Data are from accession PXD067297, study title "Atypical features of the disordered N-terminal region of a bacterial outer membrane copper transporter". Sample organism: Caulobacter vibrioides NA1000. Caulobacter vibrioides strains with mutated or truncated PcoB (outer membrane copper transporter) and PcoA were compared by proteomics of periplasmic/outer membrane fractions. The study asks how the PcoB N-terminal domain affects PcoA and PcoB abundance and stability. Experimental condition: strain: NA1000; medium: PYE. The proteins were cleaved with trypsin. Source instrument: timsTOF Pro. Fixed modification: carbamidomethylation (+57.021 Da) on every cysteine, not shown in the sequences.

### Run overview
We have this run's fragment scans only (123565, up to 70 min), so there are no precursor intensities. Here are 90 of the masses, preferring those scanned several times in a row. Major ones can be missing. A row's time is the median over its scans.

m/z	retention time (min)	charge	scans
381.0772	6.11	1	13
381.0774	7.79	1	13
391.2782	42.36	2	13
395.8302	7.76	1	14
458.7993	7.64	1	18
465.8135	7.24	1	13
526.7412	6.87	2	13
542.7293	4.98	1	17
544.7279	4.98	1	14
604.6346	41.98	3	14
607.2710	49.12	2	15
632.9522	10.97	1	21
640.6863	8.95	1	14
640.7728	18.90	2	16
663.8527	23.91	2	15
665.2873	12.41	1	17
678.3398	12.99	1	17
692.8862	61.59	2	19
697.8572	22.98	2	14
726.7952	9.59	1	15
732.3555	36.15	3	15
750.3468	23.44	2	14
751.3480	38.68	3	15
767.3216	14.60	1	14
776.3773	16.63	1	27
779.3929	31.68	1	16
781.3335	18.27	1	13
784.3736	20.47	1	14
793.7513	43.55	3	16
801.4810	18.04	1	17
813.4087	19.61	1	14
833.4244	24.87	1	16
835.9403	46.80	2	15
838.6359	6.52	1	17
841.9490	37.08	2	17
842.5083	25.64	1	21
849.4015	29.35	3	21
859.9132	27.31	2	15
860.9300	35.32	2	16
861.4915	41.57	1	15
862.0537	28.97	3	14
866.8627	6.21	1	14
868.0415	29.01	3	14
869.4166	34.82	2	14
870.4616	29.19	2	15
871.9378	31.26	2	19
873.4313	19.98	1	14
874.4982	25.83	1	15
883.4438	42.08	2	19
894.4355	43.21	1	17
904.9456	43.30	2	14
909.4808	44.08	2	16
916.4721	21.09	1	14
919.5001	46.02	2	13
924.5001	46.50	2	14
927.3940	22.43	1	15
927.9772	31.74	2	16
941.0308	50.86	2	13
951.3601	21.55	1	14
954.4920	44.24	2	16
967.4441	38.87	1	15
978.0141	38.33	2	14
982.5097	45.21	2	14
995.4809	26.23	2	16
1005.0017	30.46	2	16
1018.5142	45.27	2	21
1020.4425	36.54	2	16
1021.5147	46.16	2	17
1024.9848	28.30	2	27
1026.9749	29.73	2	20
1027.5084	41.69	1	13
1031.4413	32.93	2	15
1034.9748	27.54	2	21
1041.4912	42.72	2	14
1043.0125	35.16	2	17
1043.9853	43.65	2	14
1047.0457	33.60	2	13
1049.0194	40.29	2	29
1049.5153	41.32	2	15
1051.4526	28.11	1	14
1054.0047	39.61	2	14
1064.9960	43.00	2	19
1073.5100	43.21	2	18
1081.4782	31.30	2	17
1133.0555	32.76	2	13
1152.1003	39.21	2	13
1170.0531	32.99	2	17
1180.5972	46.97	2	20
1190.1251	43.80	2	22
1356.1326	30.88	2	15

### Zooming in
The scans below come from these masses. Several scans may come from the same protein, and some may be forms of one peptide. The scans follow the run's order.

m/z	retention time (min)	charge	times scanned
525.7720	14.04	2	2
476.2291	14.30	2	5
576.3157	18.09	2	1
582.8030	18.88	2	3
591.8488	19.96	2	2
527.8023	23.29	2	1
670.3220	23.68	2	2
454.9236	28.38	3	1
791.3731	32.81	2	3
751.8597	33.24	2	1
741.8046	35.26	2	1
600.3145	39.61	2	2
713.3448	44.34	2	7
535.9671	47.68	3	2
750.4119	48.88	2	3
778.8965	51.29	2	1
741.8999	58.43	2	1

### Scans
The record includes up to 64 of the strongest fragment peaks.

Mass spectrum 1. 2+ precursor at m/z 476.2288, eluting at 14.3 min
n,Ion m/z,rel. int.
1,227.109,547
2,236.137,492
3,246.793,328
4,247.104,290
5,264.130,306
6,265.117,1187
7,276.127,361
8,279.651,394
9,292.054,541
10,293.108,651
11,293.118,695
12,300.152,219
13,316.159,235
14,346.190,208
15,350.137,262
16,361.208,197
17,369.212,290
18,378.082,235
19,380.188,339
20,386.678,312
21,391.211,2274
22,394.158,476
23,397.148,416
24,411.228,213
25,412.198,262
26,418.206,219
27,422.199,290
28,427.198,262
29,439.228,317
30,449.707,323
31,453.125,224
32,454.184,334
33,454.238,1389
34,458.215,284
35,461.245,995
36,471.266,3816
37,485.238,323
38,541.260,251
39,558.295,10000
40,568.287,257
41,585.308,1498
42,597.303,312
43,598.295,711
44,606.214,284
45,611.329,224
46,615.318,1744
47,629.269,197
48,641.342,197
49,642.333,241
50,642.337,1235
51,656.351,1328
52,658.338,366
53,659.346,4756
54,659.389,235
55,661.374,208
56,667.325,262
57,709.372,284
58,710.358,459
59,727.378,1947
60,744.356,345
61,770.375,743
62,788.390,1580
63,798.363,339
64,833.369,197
Interpreted peaks: 461.245 is y4; 558.295 is y5 +P; 279.651 is y5²⁺; 659.346 is y6 +T; 788.390 is y7 +E; 293.118 is b2 +YE; 394.158 is b3 +T; 641.342 is y6-H2O; 642.333 is y6-NH3; 770.375 is y7-H2O; 265.117 is a2
Matches:
1. YETPAQSR (confidence 0.98)
Protein: Oligoendopeptidase F (B7Z12_08265, A0A258D7Q3)

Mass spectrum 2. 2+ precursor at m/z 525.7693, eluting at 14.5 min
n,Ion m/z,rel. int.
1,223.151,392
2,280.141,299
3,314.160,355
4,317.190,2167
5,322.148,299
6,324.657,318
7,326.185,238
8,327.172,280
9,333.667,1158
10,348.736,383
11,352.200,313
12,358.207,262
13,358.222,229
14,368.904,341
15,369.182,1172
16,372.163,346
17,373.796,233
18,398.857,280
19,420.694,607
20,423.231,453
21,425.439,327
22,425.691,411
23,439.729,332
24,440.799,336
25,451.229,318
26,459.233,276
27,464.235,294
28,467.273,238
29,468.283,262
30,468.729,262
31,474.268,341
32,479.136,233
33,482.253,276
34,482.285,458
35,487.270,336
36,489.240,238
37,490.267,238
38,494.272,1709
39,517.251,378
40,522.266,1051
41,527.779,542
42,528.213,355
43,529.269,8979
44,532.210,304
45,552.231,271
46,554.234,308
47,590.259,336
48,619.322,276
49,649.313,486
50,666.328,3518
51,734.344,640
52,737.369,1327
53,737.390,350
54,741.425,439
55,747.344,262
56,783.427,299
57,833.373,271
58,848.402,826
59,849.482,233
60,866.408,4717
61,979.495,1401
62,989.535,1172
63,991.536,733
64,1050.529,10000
Interpreted peaks: 317.190 is y3 +AAR; 529.269 is y5 +PD; 666.328 is y6 +H; 333.667 is y6²⁺; 737.369 is y7 +A; 369.182 is y7²⁺; 866.408 is y8 +E; 979.495 is y9 +L; 522.266 is b5; 619.322 is b6 +P; 734.344 is b7 +D; 649.313 is y6-NH3; 848.402 is y8-H2O; 494.272 is a5; 517.251 is precursor-NH3²⁺; 1050.529 is precursor; 451.229 is internal-LEAH
Matches:
1. ALEAHPDAAR (confidence 0.99)
Protein: Oligoendopeptidase F (B7Z12_08265, A0A258D7Q3)

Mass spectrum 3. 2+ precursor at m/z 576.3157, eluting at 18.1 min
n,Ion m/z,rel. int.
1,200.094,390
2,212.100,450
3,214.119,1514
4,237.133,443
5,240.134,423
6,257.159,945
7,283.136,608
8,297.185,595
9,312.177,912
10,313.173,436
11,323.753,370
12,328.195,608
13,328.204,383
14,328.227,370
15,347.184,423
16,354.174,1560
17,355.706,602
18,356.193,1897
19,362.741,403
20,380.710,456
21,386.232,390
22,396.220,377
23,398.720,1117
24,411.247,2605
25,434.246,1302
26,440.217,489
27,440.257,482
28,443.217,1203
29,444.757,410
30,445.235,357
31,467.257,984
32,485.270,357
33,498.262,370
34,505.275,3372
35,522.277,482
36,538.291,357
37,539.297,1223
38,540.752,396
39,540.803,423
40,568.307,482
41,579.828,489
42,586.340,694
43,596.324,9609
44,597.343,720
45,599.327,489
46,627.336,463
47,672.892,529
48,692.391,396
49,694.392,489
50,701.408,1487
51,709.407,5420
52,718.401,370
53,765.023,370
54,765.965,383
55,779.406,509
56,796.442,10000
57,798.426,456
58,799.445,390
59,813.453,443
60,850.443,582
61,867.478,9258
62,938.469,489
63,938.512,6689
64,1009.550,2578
Interpreted peaks: 312.177 is y2 +HR; 411.247 is y3 +V; 539.297 is y4 +Q; 596.324 is y5 +G; 709.407 is y6 +L; 796.442 is y7 +S; 398.720 is y7²⁺; 867.478 is y8 +A; 434.246 is y8²⁺; 938.512 is y9 +A; 1009.550 is y10 +A; 505.275 is y10²⁺; 540.803 is y11²⁺ +A; 214.119 is b3 +AAA; 356.193 is b5 +AA; 443.217 is b6 +S; 522.277 is y4-NH3; 692.391 is y6-NH3; 779.406 is y7-NH3; 850.443 is y8-NH3; 538.291 is b7-H2O; 328.195 is a5; 237.133 is internal-VH
Matches:
1. AAAAASLGQVHR (confidence 0.99)
Protein: Oligoendopeptidase F (B7Z12_08265, A0A258D7Q3)

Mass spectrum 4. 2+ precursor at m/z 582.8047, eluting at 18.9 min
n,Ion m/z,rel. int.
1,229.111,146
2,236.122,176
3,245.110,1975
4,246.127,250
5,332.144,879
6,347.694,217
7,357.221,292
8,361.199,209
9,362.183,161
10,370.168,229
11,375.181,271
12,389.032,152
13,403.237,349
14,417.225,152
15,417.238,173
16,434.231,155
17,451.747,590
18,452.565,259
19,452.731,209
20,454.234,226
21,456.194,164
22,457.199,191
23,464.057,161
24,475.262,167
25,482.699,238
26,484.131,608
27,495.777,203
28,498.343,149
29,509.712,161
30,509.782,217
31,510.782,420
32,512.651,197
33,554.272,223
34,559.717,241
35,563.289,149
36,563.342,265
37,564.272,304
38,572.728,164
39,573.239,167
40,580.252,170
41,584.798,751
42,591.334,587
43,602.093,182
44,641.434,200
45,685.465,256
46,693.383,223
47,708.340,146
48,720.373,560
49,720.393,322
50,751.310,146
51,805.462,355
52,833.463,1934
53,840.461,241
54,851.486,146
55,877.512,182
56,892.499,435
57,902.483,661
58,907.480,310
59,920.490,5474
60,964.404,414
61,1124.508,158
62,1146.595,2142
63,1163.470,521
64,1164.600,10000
Interpreted peaks: 245.110 is y2 +PE; 332.144 is y3 +S; 357.221 is b3 +LSR; 591.334 is b5 +PH; 720.373 is b6 +E; 833.463 is b7 +L; 417.238 is b7²⁺; 920.490 is b8 +S; 902.483 is b8-H2O; 451.747 is b8-H2O²⁺; 563.342 is a5; 805.462 is a7; 892.499 is a8; 1164.600 is precursor; 564.272 is internal-PHELS
Matches:
1. LSRPHELSPE (confidence 0.98)
Protein: Oligoendopeptidase F (B7Z12_08265, A0A258D7Q3)

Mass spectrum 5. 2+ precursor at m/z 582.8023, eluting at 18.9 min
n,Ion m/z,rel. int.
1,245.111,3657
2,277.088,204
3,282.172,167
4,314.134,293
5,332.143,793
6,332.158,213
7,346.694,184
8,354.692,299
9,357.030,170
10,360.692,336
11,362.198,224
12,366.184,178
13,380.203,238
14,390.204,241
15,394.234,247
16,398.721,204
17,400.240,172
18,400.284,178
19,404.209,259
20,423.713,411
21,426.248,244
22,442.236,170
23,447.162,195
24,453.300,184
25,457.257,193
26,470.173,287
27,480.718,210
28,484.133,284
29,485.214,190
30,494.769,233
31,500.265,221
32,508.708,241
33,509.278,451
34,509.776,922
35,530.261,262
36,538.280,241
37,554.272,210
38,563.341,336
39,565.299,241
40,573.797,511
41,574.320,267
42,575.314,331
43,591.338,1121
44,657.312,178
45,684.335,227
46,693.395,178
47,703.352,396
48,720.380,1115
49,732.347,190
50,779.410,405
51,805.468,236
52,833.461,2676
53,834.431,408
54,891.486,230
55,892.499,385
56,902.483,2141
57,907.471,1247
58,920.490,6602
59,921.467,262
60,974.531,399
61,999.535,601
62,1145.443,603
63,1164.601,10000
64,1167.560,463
Same precursor as scan 4 and at about the same time. The peaks in common include that scan's b5, b6, b7, b8, y2 and y3.
Interpreted peaks: 245.111 is y2 +PE; 332.143 is y3 +S; 591.338 is b5; 720.380 is b6 +E; 360.692 is b6²⁺; 833.461 is b7 +L; 920.490 is b8 +S; 509.278 is b9²⁺ +P; 314.134 is y3-H2O; 574.320 is b5-NH3; 703.352 is b6-NH3; 902.483 is b8-H2O; 999.535 is b9-H2O; 500.265 is b9-H2O²⁺; 563.341 is a5; 805.468 is a7; 892.499 is a8; 573.797 is precursor-H2O²⁺; 1164.601 is precursor
Matches:
1. LSRPHELSPE (confidence 0.99)
Protein: Oligoendopeptidase F (B7Z12_08265, A0A258D7Q3)

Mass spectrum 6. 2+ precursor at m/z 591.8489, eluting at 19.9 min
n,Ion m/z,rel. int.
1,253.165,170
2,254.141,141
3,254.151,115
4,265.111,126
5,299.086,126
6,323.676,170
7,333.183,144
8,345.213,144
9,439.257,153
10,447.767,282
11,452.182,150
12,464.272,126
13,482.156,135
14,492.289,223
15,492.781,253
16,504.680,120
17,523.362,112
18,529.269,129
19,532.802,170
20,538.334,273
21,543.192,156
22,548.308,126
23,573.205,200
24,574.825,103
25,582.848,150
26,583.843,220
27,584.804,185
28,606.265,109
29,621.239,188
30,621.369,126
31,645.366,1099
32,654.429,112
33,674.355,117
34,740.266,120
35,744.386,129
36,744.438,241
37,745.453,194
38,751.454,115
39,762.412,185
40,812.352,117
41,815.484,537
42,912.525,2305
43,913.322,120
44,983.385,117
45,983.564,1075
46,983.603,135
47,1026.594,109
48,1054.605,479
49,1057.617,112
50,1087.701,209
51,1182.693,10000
Interpreted peaks: 333.183 is y3 +ASR; 645.366 is y6 +VNV; 744.438 is y7 +V; 815.484 is y8 +A; 912.525 is y9 +P; 983.564 is y10 +A; 492.289 is y10²⁺; 1054.605 is y11 +A; 538.334 is b6; 751.454 is b8 +VN; 529.269 is y5-NH3; 447.767 is y9-H2O²⁺; 253.165 is b3-H2O; 254.151 is b3-NH3; 582.848 is precursor-H2O²⁺; 1182.693 is precursor
Matches:
1. KAAPAVVNVASR (confidence 0.99)
Protein: DegP/HtrA-family serine protease (CCNA_01341, A0A0H3C696)

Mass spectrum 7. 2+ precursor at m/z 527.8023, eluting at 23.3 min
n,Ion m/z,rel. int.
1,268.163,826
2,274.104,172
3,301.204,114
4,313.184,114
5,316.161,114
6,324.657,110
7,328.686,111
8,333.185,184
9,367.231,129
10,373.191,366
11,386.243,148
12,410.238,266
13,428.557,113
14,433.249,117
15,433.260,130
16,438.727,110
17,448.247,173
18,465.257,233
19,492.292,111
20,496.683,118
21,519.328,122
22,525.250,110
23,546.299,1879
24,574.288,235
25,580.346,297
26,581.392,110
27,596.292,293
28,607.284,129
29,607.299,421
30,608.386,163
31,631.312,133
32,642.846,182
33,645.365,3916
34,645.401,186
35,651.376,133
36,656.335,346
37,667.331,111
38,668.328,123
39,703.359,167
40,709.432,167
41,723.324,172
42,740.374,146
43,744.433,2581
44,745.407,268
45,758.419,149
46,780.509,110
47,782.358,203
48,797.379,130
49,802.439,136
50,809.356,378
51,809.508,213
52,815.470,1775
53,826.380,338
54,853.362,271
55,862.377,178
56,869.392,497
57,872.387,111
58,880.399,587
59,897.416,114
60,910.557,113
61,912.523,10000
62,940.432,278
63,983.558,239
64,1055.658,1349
Relative to scan 6, the neutral mass is about 128.09 Da lighter. Recurring here: that scan's y3, y6, y7, y8, y9 and y10. Moved by the same mass: that scan's b6 to 410.238 (b5 here).
Interpreted peaks: 333.185 is y3 +ASR; 546.299 is y5 +NV; 645.365 is y6 +V; 744.433 is y7 +V; 815.470 is y8 +A; 912.523 is y9 +P; 983.558 is y10 +A; 410.238 is b5; 316.161 is y3-NH3; 448.247 is y9-NH3²⁺; 268.163 is internal-PAV; 313.184 is internal-VVN; 367.231 is internal-PAVV; 580.346 is internal-PAVVNV
Matches:
1. AAPAVVNVASR (confidence 0.99)
Protein: DegP/HtrA-family serine protease (CCNA_01341, A0A0H3C696)

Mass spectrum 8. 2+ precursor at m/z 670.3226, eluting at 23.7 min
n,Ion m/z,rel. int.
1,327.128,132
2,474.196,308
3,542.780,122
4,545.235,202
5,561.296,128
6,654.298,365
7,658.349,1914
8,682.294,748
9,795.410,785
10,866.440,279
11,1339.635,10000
Interpreted peaks: 561.296 is y5; 658.349 is y6 +P; 795.410 is y7 +H; 866.440 is y8 +A; 542.780 is y10²⁺ +AF; 327.128 is b4; 474.196 is b5 +F; 545.235 is b6 +A; 682.294 is b7 +H; 654.298 is a7; 1339.635 is precursor
Matches:
1. (-17.03)-QSGAFAHPVTADR (confidence 0.99)
Protein: Oligoendopeptidase F (B7Z12_08265, A0A258D7Q3)

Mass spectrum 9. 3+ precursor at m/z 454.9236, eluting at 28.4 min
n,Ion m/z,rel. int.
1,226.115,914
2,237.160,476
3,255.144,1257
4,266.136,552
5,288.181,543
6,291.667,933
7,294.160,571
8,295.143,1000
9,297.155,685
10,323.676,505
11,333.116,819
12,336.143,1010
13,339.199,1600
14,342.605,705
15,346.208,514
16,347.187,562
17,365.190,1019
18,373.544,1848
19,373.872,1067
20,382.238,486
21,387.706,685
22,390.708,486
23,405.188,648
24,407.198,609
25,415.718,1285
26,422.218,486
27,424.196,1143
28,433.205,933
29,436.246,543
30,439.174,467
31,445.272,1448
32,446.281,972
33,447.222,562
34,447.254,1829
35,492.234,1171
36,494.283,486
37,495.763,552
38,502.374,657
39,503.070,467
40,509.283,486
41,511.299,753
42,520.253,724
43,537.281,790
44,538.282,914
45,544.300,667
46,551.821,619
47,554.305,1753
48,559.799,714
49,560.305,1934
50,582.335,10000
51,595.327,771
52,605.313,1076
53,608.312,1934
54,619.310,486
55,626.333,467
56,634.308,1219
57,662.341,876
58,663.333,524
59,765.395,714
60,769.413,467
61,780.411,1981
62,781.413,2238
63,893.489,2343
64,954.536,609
Interpreted peaks: no ion series assigned
Matches: no reliable match

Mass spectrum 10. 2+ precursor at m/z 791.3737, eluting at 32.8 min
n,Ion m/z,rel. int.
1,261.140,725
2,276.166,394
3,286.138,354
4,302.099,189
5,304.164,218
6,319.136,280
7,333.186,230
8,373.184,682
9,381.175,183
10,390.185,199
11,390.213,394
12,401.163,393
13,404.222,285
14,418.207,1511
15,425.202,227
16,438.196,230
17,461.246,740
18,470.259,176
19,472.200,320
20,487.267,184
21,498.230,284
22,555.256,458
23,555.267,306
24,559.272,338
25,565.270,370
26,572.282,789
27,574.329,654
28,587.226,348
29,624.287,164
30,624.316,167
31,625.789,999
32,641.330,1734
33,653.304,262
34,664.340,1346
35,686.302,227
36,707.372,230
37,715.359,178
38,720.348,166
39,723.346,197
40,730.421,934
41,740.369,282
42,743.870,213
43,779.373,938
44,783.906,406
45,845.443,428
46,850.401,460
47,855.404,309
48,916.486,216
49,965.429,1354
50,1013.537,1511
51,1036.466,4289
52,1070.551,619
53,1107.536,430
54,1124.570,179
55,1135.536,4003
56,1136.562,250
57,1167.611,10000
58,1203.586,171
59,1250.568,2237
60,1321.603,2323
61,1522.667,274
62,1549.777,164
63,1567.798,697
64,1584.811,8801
Interpreted peaks: 261.140 is y2 +LE; 565.270 is b5; 664.340 is b6 +V; 779.373 is b7 +D; 390.185 is b7²⁺; 850.401 is b8 +A; 965.429 is b9 +D; 1036.466 is b10 +A; 1135.536 is b11 +V; 1250.568 is b12 +D; 625.789 is b12²⁺; 1321.603 is b13 +A; 381.175 is b7-H2O²⁺; 559.272 is b11-H2O²⁺; 1107.536 is a11; 286.138 is internal-VDA; 302.099 is internal-DAD; 401.163 is internal-VDAD
Matches:
1. HLANEVDADAVDALE (confidence 0.99)
Protein: Oligoendopeptidase F (B7Z12_08265, A0A258D7Q3)

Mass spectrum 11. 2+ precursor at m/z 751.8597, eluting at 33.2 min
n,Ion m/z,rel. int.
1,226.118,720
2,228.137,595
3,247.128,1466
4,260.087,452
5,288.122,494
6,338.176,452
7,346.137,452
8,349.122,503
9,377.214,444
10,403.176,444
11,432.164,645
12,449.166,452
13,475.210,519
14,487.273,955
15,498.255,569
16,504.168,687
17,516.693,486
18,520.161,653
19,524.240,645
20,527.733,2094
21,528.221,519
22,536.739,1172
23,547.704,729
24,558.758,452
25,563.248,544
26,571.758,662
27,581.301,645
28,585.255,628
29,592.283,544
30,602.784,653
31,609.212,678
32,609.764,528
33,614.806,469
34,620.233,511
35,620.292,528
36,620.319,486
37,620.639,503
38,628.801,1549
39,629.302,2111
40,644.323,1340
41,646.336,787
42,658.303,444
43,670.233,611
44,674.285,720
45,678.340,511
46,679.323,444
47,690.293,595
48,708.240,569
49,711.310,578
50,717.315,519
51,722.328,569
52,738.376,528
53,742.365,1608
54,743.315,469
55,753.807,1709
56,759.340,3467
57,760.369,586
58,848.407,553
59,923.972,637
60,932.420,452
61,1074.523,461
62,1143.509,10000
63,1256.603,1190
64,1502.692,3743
Interpreted peaks: 247.128 is y2 +VE; 403.176 is b3 +RMD; 644.323 is b6 +GAL; 759.340 is b7 +D; 536.739 is b10²⁺ +PSE; 1143.509 is b11 +A; 1256.603 is b12 +I; 628.801 is b12²⁺; 678.340 is b13²⁺ +V; 527.733 is b10-H2O²⁺; 528.221 is b10-NH3²⁺; 563.248 is b11-H2O²⁺; 620.292 is b12-NH3²⁺; 498.255 is internal-PSEAI; 629.302 is b12²⁺ isotope
Matches:
1. RMDGALDPSEAIVE (confidence 0.99)
Protein: Oligoendopeptidase F (B7Z12_08265, A0A258D7Q3)

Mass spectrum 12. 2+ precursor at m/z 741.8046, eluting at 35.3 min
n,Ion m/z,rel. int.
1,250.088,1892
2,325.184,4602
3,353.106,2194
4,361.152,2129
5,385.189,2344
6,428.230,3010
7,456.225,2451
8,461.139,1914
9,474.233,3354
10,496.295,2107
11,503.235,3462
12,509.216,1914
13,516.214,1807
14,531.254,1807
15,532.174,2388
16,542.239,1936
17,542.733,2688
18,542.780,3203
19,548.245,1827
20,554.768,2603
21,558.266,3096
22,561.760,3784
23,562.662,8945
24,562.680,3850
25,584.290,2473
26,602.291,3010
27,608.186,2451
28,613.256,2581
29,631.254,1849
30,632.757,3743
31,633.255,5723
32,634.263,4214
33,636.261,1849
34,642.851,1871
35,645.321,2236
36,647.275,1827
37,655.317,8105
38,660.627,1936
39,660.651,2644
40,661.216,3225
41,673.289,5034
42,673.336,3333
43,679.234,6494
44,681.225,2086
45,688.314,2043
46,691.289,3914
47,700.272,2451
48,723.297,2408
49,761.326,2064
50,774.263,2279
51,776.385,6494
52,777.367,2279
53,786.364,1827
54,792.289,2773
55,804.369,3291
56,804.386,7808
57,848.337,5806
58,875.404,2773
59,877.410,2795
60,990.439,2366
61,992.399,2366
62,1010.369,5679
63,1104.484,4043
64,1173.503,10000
Interpreted peaks: 608.186 is y5; 679.234 is y6 +A; 361.152 is b4; 474.233 is b5 +L; 634.263 is b6 +C; 691.289 is b7 +G; 804.369 is b8 +L; 875.404 is b9 +A; 990.439 is b10 +D; 1104.484 is b11 +N; 661.216 is y6-H2O; 456.225 is b5-H2O; 673.289 is b7-H2O; 786.364 is b8-H2O; 461.139 is internal-ADNC
Matches:
1. AAMSLCGLADNCAE (confidence 0.99)
Protein: CheE protein (cheE, A0A0H3C6W4)

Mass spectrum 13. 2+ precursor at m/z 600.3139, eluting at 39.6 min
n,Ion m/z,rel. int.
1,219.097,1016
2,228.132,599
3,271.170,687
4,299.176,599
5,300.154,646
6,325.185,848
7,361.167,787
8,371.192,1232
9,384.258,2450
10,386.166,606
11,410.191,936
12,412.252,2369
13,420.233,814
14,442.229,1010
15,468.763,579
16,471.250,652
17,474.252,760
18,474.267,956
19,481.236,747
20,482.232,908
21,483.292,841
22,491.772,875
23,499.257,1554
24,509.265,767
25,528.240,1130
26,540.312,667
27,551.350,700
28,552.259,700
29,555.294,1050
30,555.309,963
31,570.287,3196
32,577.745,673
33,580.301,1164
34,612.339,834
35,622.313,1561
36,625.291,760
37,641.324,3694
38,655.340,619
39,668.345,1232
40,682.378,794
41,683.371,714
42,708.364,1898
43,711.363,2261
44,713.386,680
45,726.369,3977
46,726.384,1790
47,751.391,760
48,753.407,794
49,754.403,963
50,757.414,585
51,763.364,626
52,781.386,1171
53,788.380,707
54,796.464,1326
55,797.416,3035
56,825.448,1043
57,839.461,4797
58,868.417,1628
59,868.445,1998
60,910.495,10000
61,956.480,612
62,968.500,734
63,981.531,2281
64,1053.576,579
Interpreted peaks: 219.097 is y2 +AE; 361.167 is y4 +AA; 474.252 is y5 +I; 788.380 is y8 +QDA; 228.132 is b3 +GGL; 412.252 is b5 +LA; 540.312 is b6 +Q; 655.340 is b7 +D; 726.384 is b8 +A; 839.461 is b9 +I; 910.495 is b10 +A; 981.531 is b11 +A; 708.364 is b8-H2O; 384.258 is a5; 300.154 is internal-DAI; 371.192 is internal-DAIA; 386.166 is internal-AQDA
Matches:
1. GGLLAQDAIAAAE (confidence 0.99)
Protein: CheE protein (cheE, A0A0H3C6W4)

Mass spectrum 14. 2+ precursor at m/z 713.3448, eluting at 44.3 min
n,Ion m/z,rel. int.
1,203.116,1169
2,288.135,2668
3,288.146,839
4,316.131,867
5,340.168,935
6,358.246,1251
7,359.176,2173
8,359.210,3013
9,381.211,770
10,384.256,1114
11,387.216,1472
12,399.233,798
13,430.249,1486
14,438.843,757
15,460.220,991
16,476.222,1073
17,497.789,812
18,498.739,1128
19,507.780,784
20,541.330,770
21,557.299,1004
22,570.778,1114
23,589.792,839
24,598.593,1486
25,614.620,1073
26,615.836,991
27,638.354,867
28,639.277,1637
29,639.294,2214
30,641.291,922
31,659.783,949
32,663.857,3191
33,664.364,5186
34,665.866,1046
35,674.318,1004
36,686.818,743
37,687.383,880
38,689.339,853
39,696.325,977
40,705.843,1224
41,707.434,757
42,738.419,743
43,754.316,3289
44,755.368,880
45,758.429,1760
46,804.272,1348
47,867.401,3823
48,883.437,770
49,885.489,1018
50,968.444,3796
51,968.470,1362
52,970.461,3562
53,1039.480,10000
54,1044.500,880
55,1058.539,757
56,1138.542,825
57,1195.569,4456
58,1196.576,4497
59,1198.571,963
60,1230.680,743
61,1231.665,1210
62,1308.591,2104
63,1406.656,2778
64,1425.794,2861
Interpreted peaks: 476.222 is y3 +WDR; 639.294 is y4 +Y; 754.316 is y5 +D; 867.401 is y6 +L; 968.444 is y7 +T; 1039.480 is y8 +A; 1138.542 is y9 +V; 1195.569 is y10 +G; 288.135 is b3 +VMG; 1308.591 is y11-H2O; 359.176 is internal-MGVA; 1196.576 is y10 isotope
Matches:
1. VMGVATLDYWDR (confidence 0.99)
Protein: a variant or close relative of Oligoendopeptidase F (B7Z12_08265, A0A258D7Q3)

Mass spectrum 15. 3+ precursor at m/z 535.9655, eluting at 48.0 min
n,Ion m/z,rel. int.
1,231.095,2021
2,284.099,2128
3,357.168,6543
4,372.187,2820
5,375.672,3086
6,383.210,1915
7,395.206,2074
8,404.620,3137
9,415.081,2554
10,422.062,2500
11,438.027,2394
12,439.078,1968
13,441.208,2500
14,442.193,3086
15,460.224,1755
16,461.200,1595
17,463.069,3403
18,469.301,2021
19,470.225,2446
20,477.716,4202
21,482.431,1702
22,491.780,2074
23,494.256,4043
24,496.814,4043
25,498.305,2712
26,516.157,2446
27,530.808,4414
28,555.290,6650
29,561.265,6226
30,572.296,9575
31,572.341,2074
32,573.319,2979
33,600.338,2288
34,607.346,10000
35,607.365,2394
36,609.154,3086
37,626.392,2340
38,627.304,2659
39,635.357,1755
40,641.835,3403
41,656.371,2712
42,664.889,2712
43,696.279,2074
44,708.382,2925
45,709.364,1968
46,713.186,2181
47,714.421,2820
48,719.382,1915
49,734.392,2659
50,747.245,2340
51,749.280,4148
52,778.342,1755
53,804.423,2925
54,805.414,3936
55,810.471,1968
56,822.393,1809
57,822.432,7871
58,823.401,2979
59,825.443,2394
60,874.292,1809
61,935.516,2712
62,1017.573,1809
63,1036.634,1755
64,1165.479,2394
Interpreted peaks: 494.256 is y4; 607.346 is y5 +L; 708.382 is y6 +T; 822.432 is y7 +N; 935.516 is y8 +L; 572.296 is b6; 804.423 is y7-H2O; 805.414 is y7-NH3; 1017.573 is y9-NH3; 664.889 is y12-H2O²⁺; 441.208 is b5-H2O; 442.193 is b5-NH3
Matches:
1. ASTQALVLNTLAFEK (confidence 0.90)
Protein: Oligoendopeptidase F (B7Z12_08265, A0A258D7Q3)

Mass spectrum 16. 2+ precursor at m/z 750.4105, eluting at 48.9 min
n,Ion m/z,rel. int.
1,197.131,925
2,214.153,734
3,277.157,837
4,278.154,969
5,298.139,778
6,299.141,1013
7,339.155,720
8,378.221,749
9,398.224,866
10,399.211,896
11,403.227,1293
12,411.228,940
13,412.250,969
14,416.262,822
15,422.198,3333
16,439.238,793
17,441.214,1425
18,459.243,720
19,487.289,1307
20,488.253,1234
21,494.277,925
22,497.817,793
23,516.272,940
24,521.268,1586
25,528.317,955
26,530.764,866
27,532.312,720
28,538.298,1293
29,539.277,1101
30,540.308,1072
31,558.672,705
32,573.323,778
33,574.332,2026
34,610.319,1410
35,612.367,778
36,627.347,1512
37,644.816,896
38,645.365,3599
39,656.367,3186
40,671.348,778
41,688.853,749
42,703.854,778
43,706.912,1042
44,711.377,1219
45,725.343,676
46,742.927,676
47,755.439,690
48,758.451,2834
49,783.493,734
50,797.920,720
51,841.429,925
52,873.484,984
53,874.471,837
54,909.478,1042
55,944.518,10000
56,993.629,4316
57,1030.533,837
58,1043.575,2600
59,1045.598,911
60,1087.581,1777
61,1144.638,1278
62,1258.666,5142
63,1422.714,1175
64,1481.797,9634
Interpreted peaks: 416.262 is y4; 487.289 is y5 +A; 574.332 is y6 +S; 645.365 is y7 +A; 758.451 is y8 +L; 873.484 is y9 +D; 944.518 is y10 +A; 1043.575 is y11 +V; 1144.638 is y12 +T; 1258.666 is y13 +N; 627.347 is b6; 439.238 is b4-H2O; 538.298 is b5-H2O; 539.277 is b5-NH3; 610.319 is b6-NH3; 725.343 is b7-NH3; 909.478 is b9-NH3; 214.153 is a2
Matches:
1. QINTVADLASAIAGR (confidence 0.99)
Protein: DegP/HtrA-family serine protease (CCNA_01341, A0A0H3C696)

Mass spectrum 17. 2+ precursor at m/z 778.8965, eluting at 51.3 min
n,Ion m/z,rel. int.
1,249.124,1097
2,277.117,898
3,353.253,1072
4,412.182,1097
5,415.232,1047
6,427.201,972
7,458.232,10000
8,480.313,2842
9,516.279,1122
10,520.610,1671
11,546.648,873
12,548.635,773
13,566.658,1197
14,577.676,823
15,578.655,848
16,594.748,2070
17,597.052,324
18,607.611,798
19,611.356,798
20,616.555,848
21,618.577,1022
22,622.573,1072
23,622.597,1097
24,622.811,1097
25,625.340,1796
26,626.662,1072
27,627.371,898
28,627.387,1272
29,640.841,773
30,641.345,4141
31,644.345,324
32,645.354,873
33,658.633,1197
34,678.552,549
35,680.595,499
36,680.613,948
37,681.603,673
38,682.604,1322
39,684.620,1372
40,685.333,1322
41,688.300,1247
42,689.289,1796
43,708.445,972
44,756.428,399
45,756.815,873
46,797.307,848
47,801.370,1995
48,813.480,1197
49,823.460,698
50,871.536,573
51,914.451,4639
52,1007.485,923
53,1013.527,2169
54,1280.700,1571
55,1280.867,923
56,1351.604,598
Interpreted peaks: 458.232 is y4; 688.300 is y6 +DD; 801.370 is y7 +L; 914.451 is y8 +L; 1013.527 is y9 +V; 1280.700 is y12 +PAV; 640.841 is y12²⁺; 277.117 is b2 +EF; 756.428 is b7; 427.201 is b4-H2O; 625.340 is b6-H2O; 249.124 is a2; 415.232 is internal-FPAV; 480.313 is internal-PAVVL
Matches:
1. EFPAVVLLDDPRAD (confidence 0.80)
2. other (confidence 0.20)
Protein: DegP/HtrA-family serine protease (CCNA_01341, A0A0H3C696), if the peptide is right

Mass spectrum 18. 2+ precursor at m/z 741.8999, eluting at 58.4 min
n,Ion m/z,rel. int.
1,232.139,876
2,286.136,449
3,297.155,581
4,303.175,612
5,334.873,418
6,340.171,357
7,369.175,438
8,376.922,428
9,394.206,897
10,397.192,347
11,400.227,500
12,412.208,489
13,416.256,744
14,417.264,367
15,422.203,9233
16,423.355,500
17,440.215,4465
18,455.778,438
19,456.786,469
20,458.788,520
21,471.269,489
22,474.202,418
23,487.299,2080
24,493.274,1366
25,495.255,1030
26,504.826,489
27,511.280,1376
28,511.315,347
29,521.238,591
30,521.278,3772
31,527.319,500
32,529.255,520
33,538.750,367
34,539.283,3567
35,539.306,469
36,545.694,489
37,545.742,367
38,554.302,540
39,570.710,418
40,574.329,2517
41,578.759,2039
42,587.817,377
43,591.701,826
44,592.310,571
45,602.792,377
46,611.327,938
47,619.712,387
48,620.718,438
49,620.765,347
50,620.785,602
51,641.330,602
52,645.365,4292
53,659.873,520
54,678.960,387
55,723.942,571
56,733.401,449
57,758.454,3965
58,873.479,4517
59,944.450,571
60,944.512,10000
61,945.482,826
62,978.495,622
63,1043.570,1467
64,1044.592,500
Relative to scan 16, this peptide measures about 17.02 Da lighter. Shared peaks include scan 16's y4, y5, y6, y7, y8, y9, y10 and y11.
Interpreted peaks: 232.139 is y2 +GR; 303.175 is y3 +A; 416.256 is y4 +I; 487.299 is y5 +A; 574.329 is y6 +S; 645.365 is y7 +A; 758.454 is y8 +L; 873.479 is y9 +D; 944.512 is y10 +A; 1043.570 is y11 +V; 440.215 is b4; 539.283 is b5 +V; 422.203 is b4-H2O; 521.278 is b5-H2O; 592.310 is b6-H2O; 978.495 is b10-H2O; 286.136 is internal-VAD
Matches:
1. (-17.03)-QINTVADLASAIAGR (confidence 0.99)
Protein: DegP/HtrA-family serine protease (CCNA_01341, A0A0H3C696)

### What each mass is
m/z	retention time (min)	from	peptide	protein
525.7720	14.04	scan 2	ALEAHPDAAR	Oligoendopeptidase F (A0A258D7Q3)
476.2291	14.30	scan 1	YETPAQSR	Oligoendopeptidase F (A0A258D7Q3)
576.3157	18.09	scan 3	AAAAASLGQVHR	Oligoendopeptidase F (A0A258D7Q3)
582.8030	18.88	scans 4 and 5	LSRPHELSPE	Oligoendopeptidase F (A0A258D7Q3)
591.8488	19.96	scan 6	KAAPAVVNVASR	DegP/HtrA-family serine protease (A0A0H3C696)
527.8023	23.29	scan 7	AAPAVVNVASR	DegP/HtrA-family serine protease (A0A0H3C696)
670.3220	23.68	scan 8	(-17.03)-QSGAFAHPVTADR	Oligoendopeptidase F (A0A258D7Q3)
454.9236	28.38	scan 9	unlabelled	-
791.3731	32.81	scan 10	HLANEVDADAVDALE	Oligoendopeptidase F (A0A258D7Q3)
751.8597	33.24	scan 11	RMDGALDPSEAIVE	Oligoendopeptidase F (A0A258D7Q3)
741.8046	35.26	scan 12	AAMSLCGLADNCAE	cheE
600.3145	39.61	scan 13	GGLLAQDAIAAAE	cheE
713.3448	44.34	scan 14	VMGVATLDYWDR	a variant or close relative of Oligoendopeptidase F (A0A258D7Q3)
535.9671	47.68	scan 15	ASTQALVLNTLAFEK	Oligoendopeptidase F (A0A258D7Q3)
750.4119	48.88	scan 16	QINTVADLASAIAGR	DegP/HtrA-family serine protease (A0A0H3C696)
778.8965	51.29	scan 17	EFPAVVLLDDPRAD (uncertain)	DegP/HtrA-family serine protease (A0A0H3C696), if the peptide is right
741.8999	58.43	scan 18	(-17.03)-QINTVADLASAIAGR	DegP/HtrA-family serine protease (A0A0H3C696)

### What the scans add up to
- Scans 1, 2, 3, 4, 5, 8, 10, 11, 14 and 15: 9 peptides of Oligoendopeptidase F (B7Z12_08265, A0A258D7Q3) or of its close relatives.
- Scans 6, 7, 16 and 18: 3 peptides of DegP/HtrA-family serine protease (CCNA_01341, A0A0H3C696). These scans cover residues 59-70 and 439-453 of its 472 residues. Scan 17 may belong here too.
- Scans 12 and 13: 2 peptides of CheE protein (cheE, A0A0H3C6W4). These scans cover residues 20-32 and 94-107 of its 156 residues.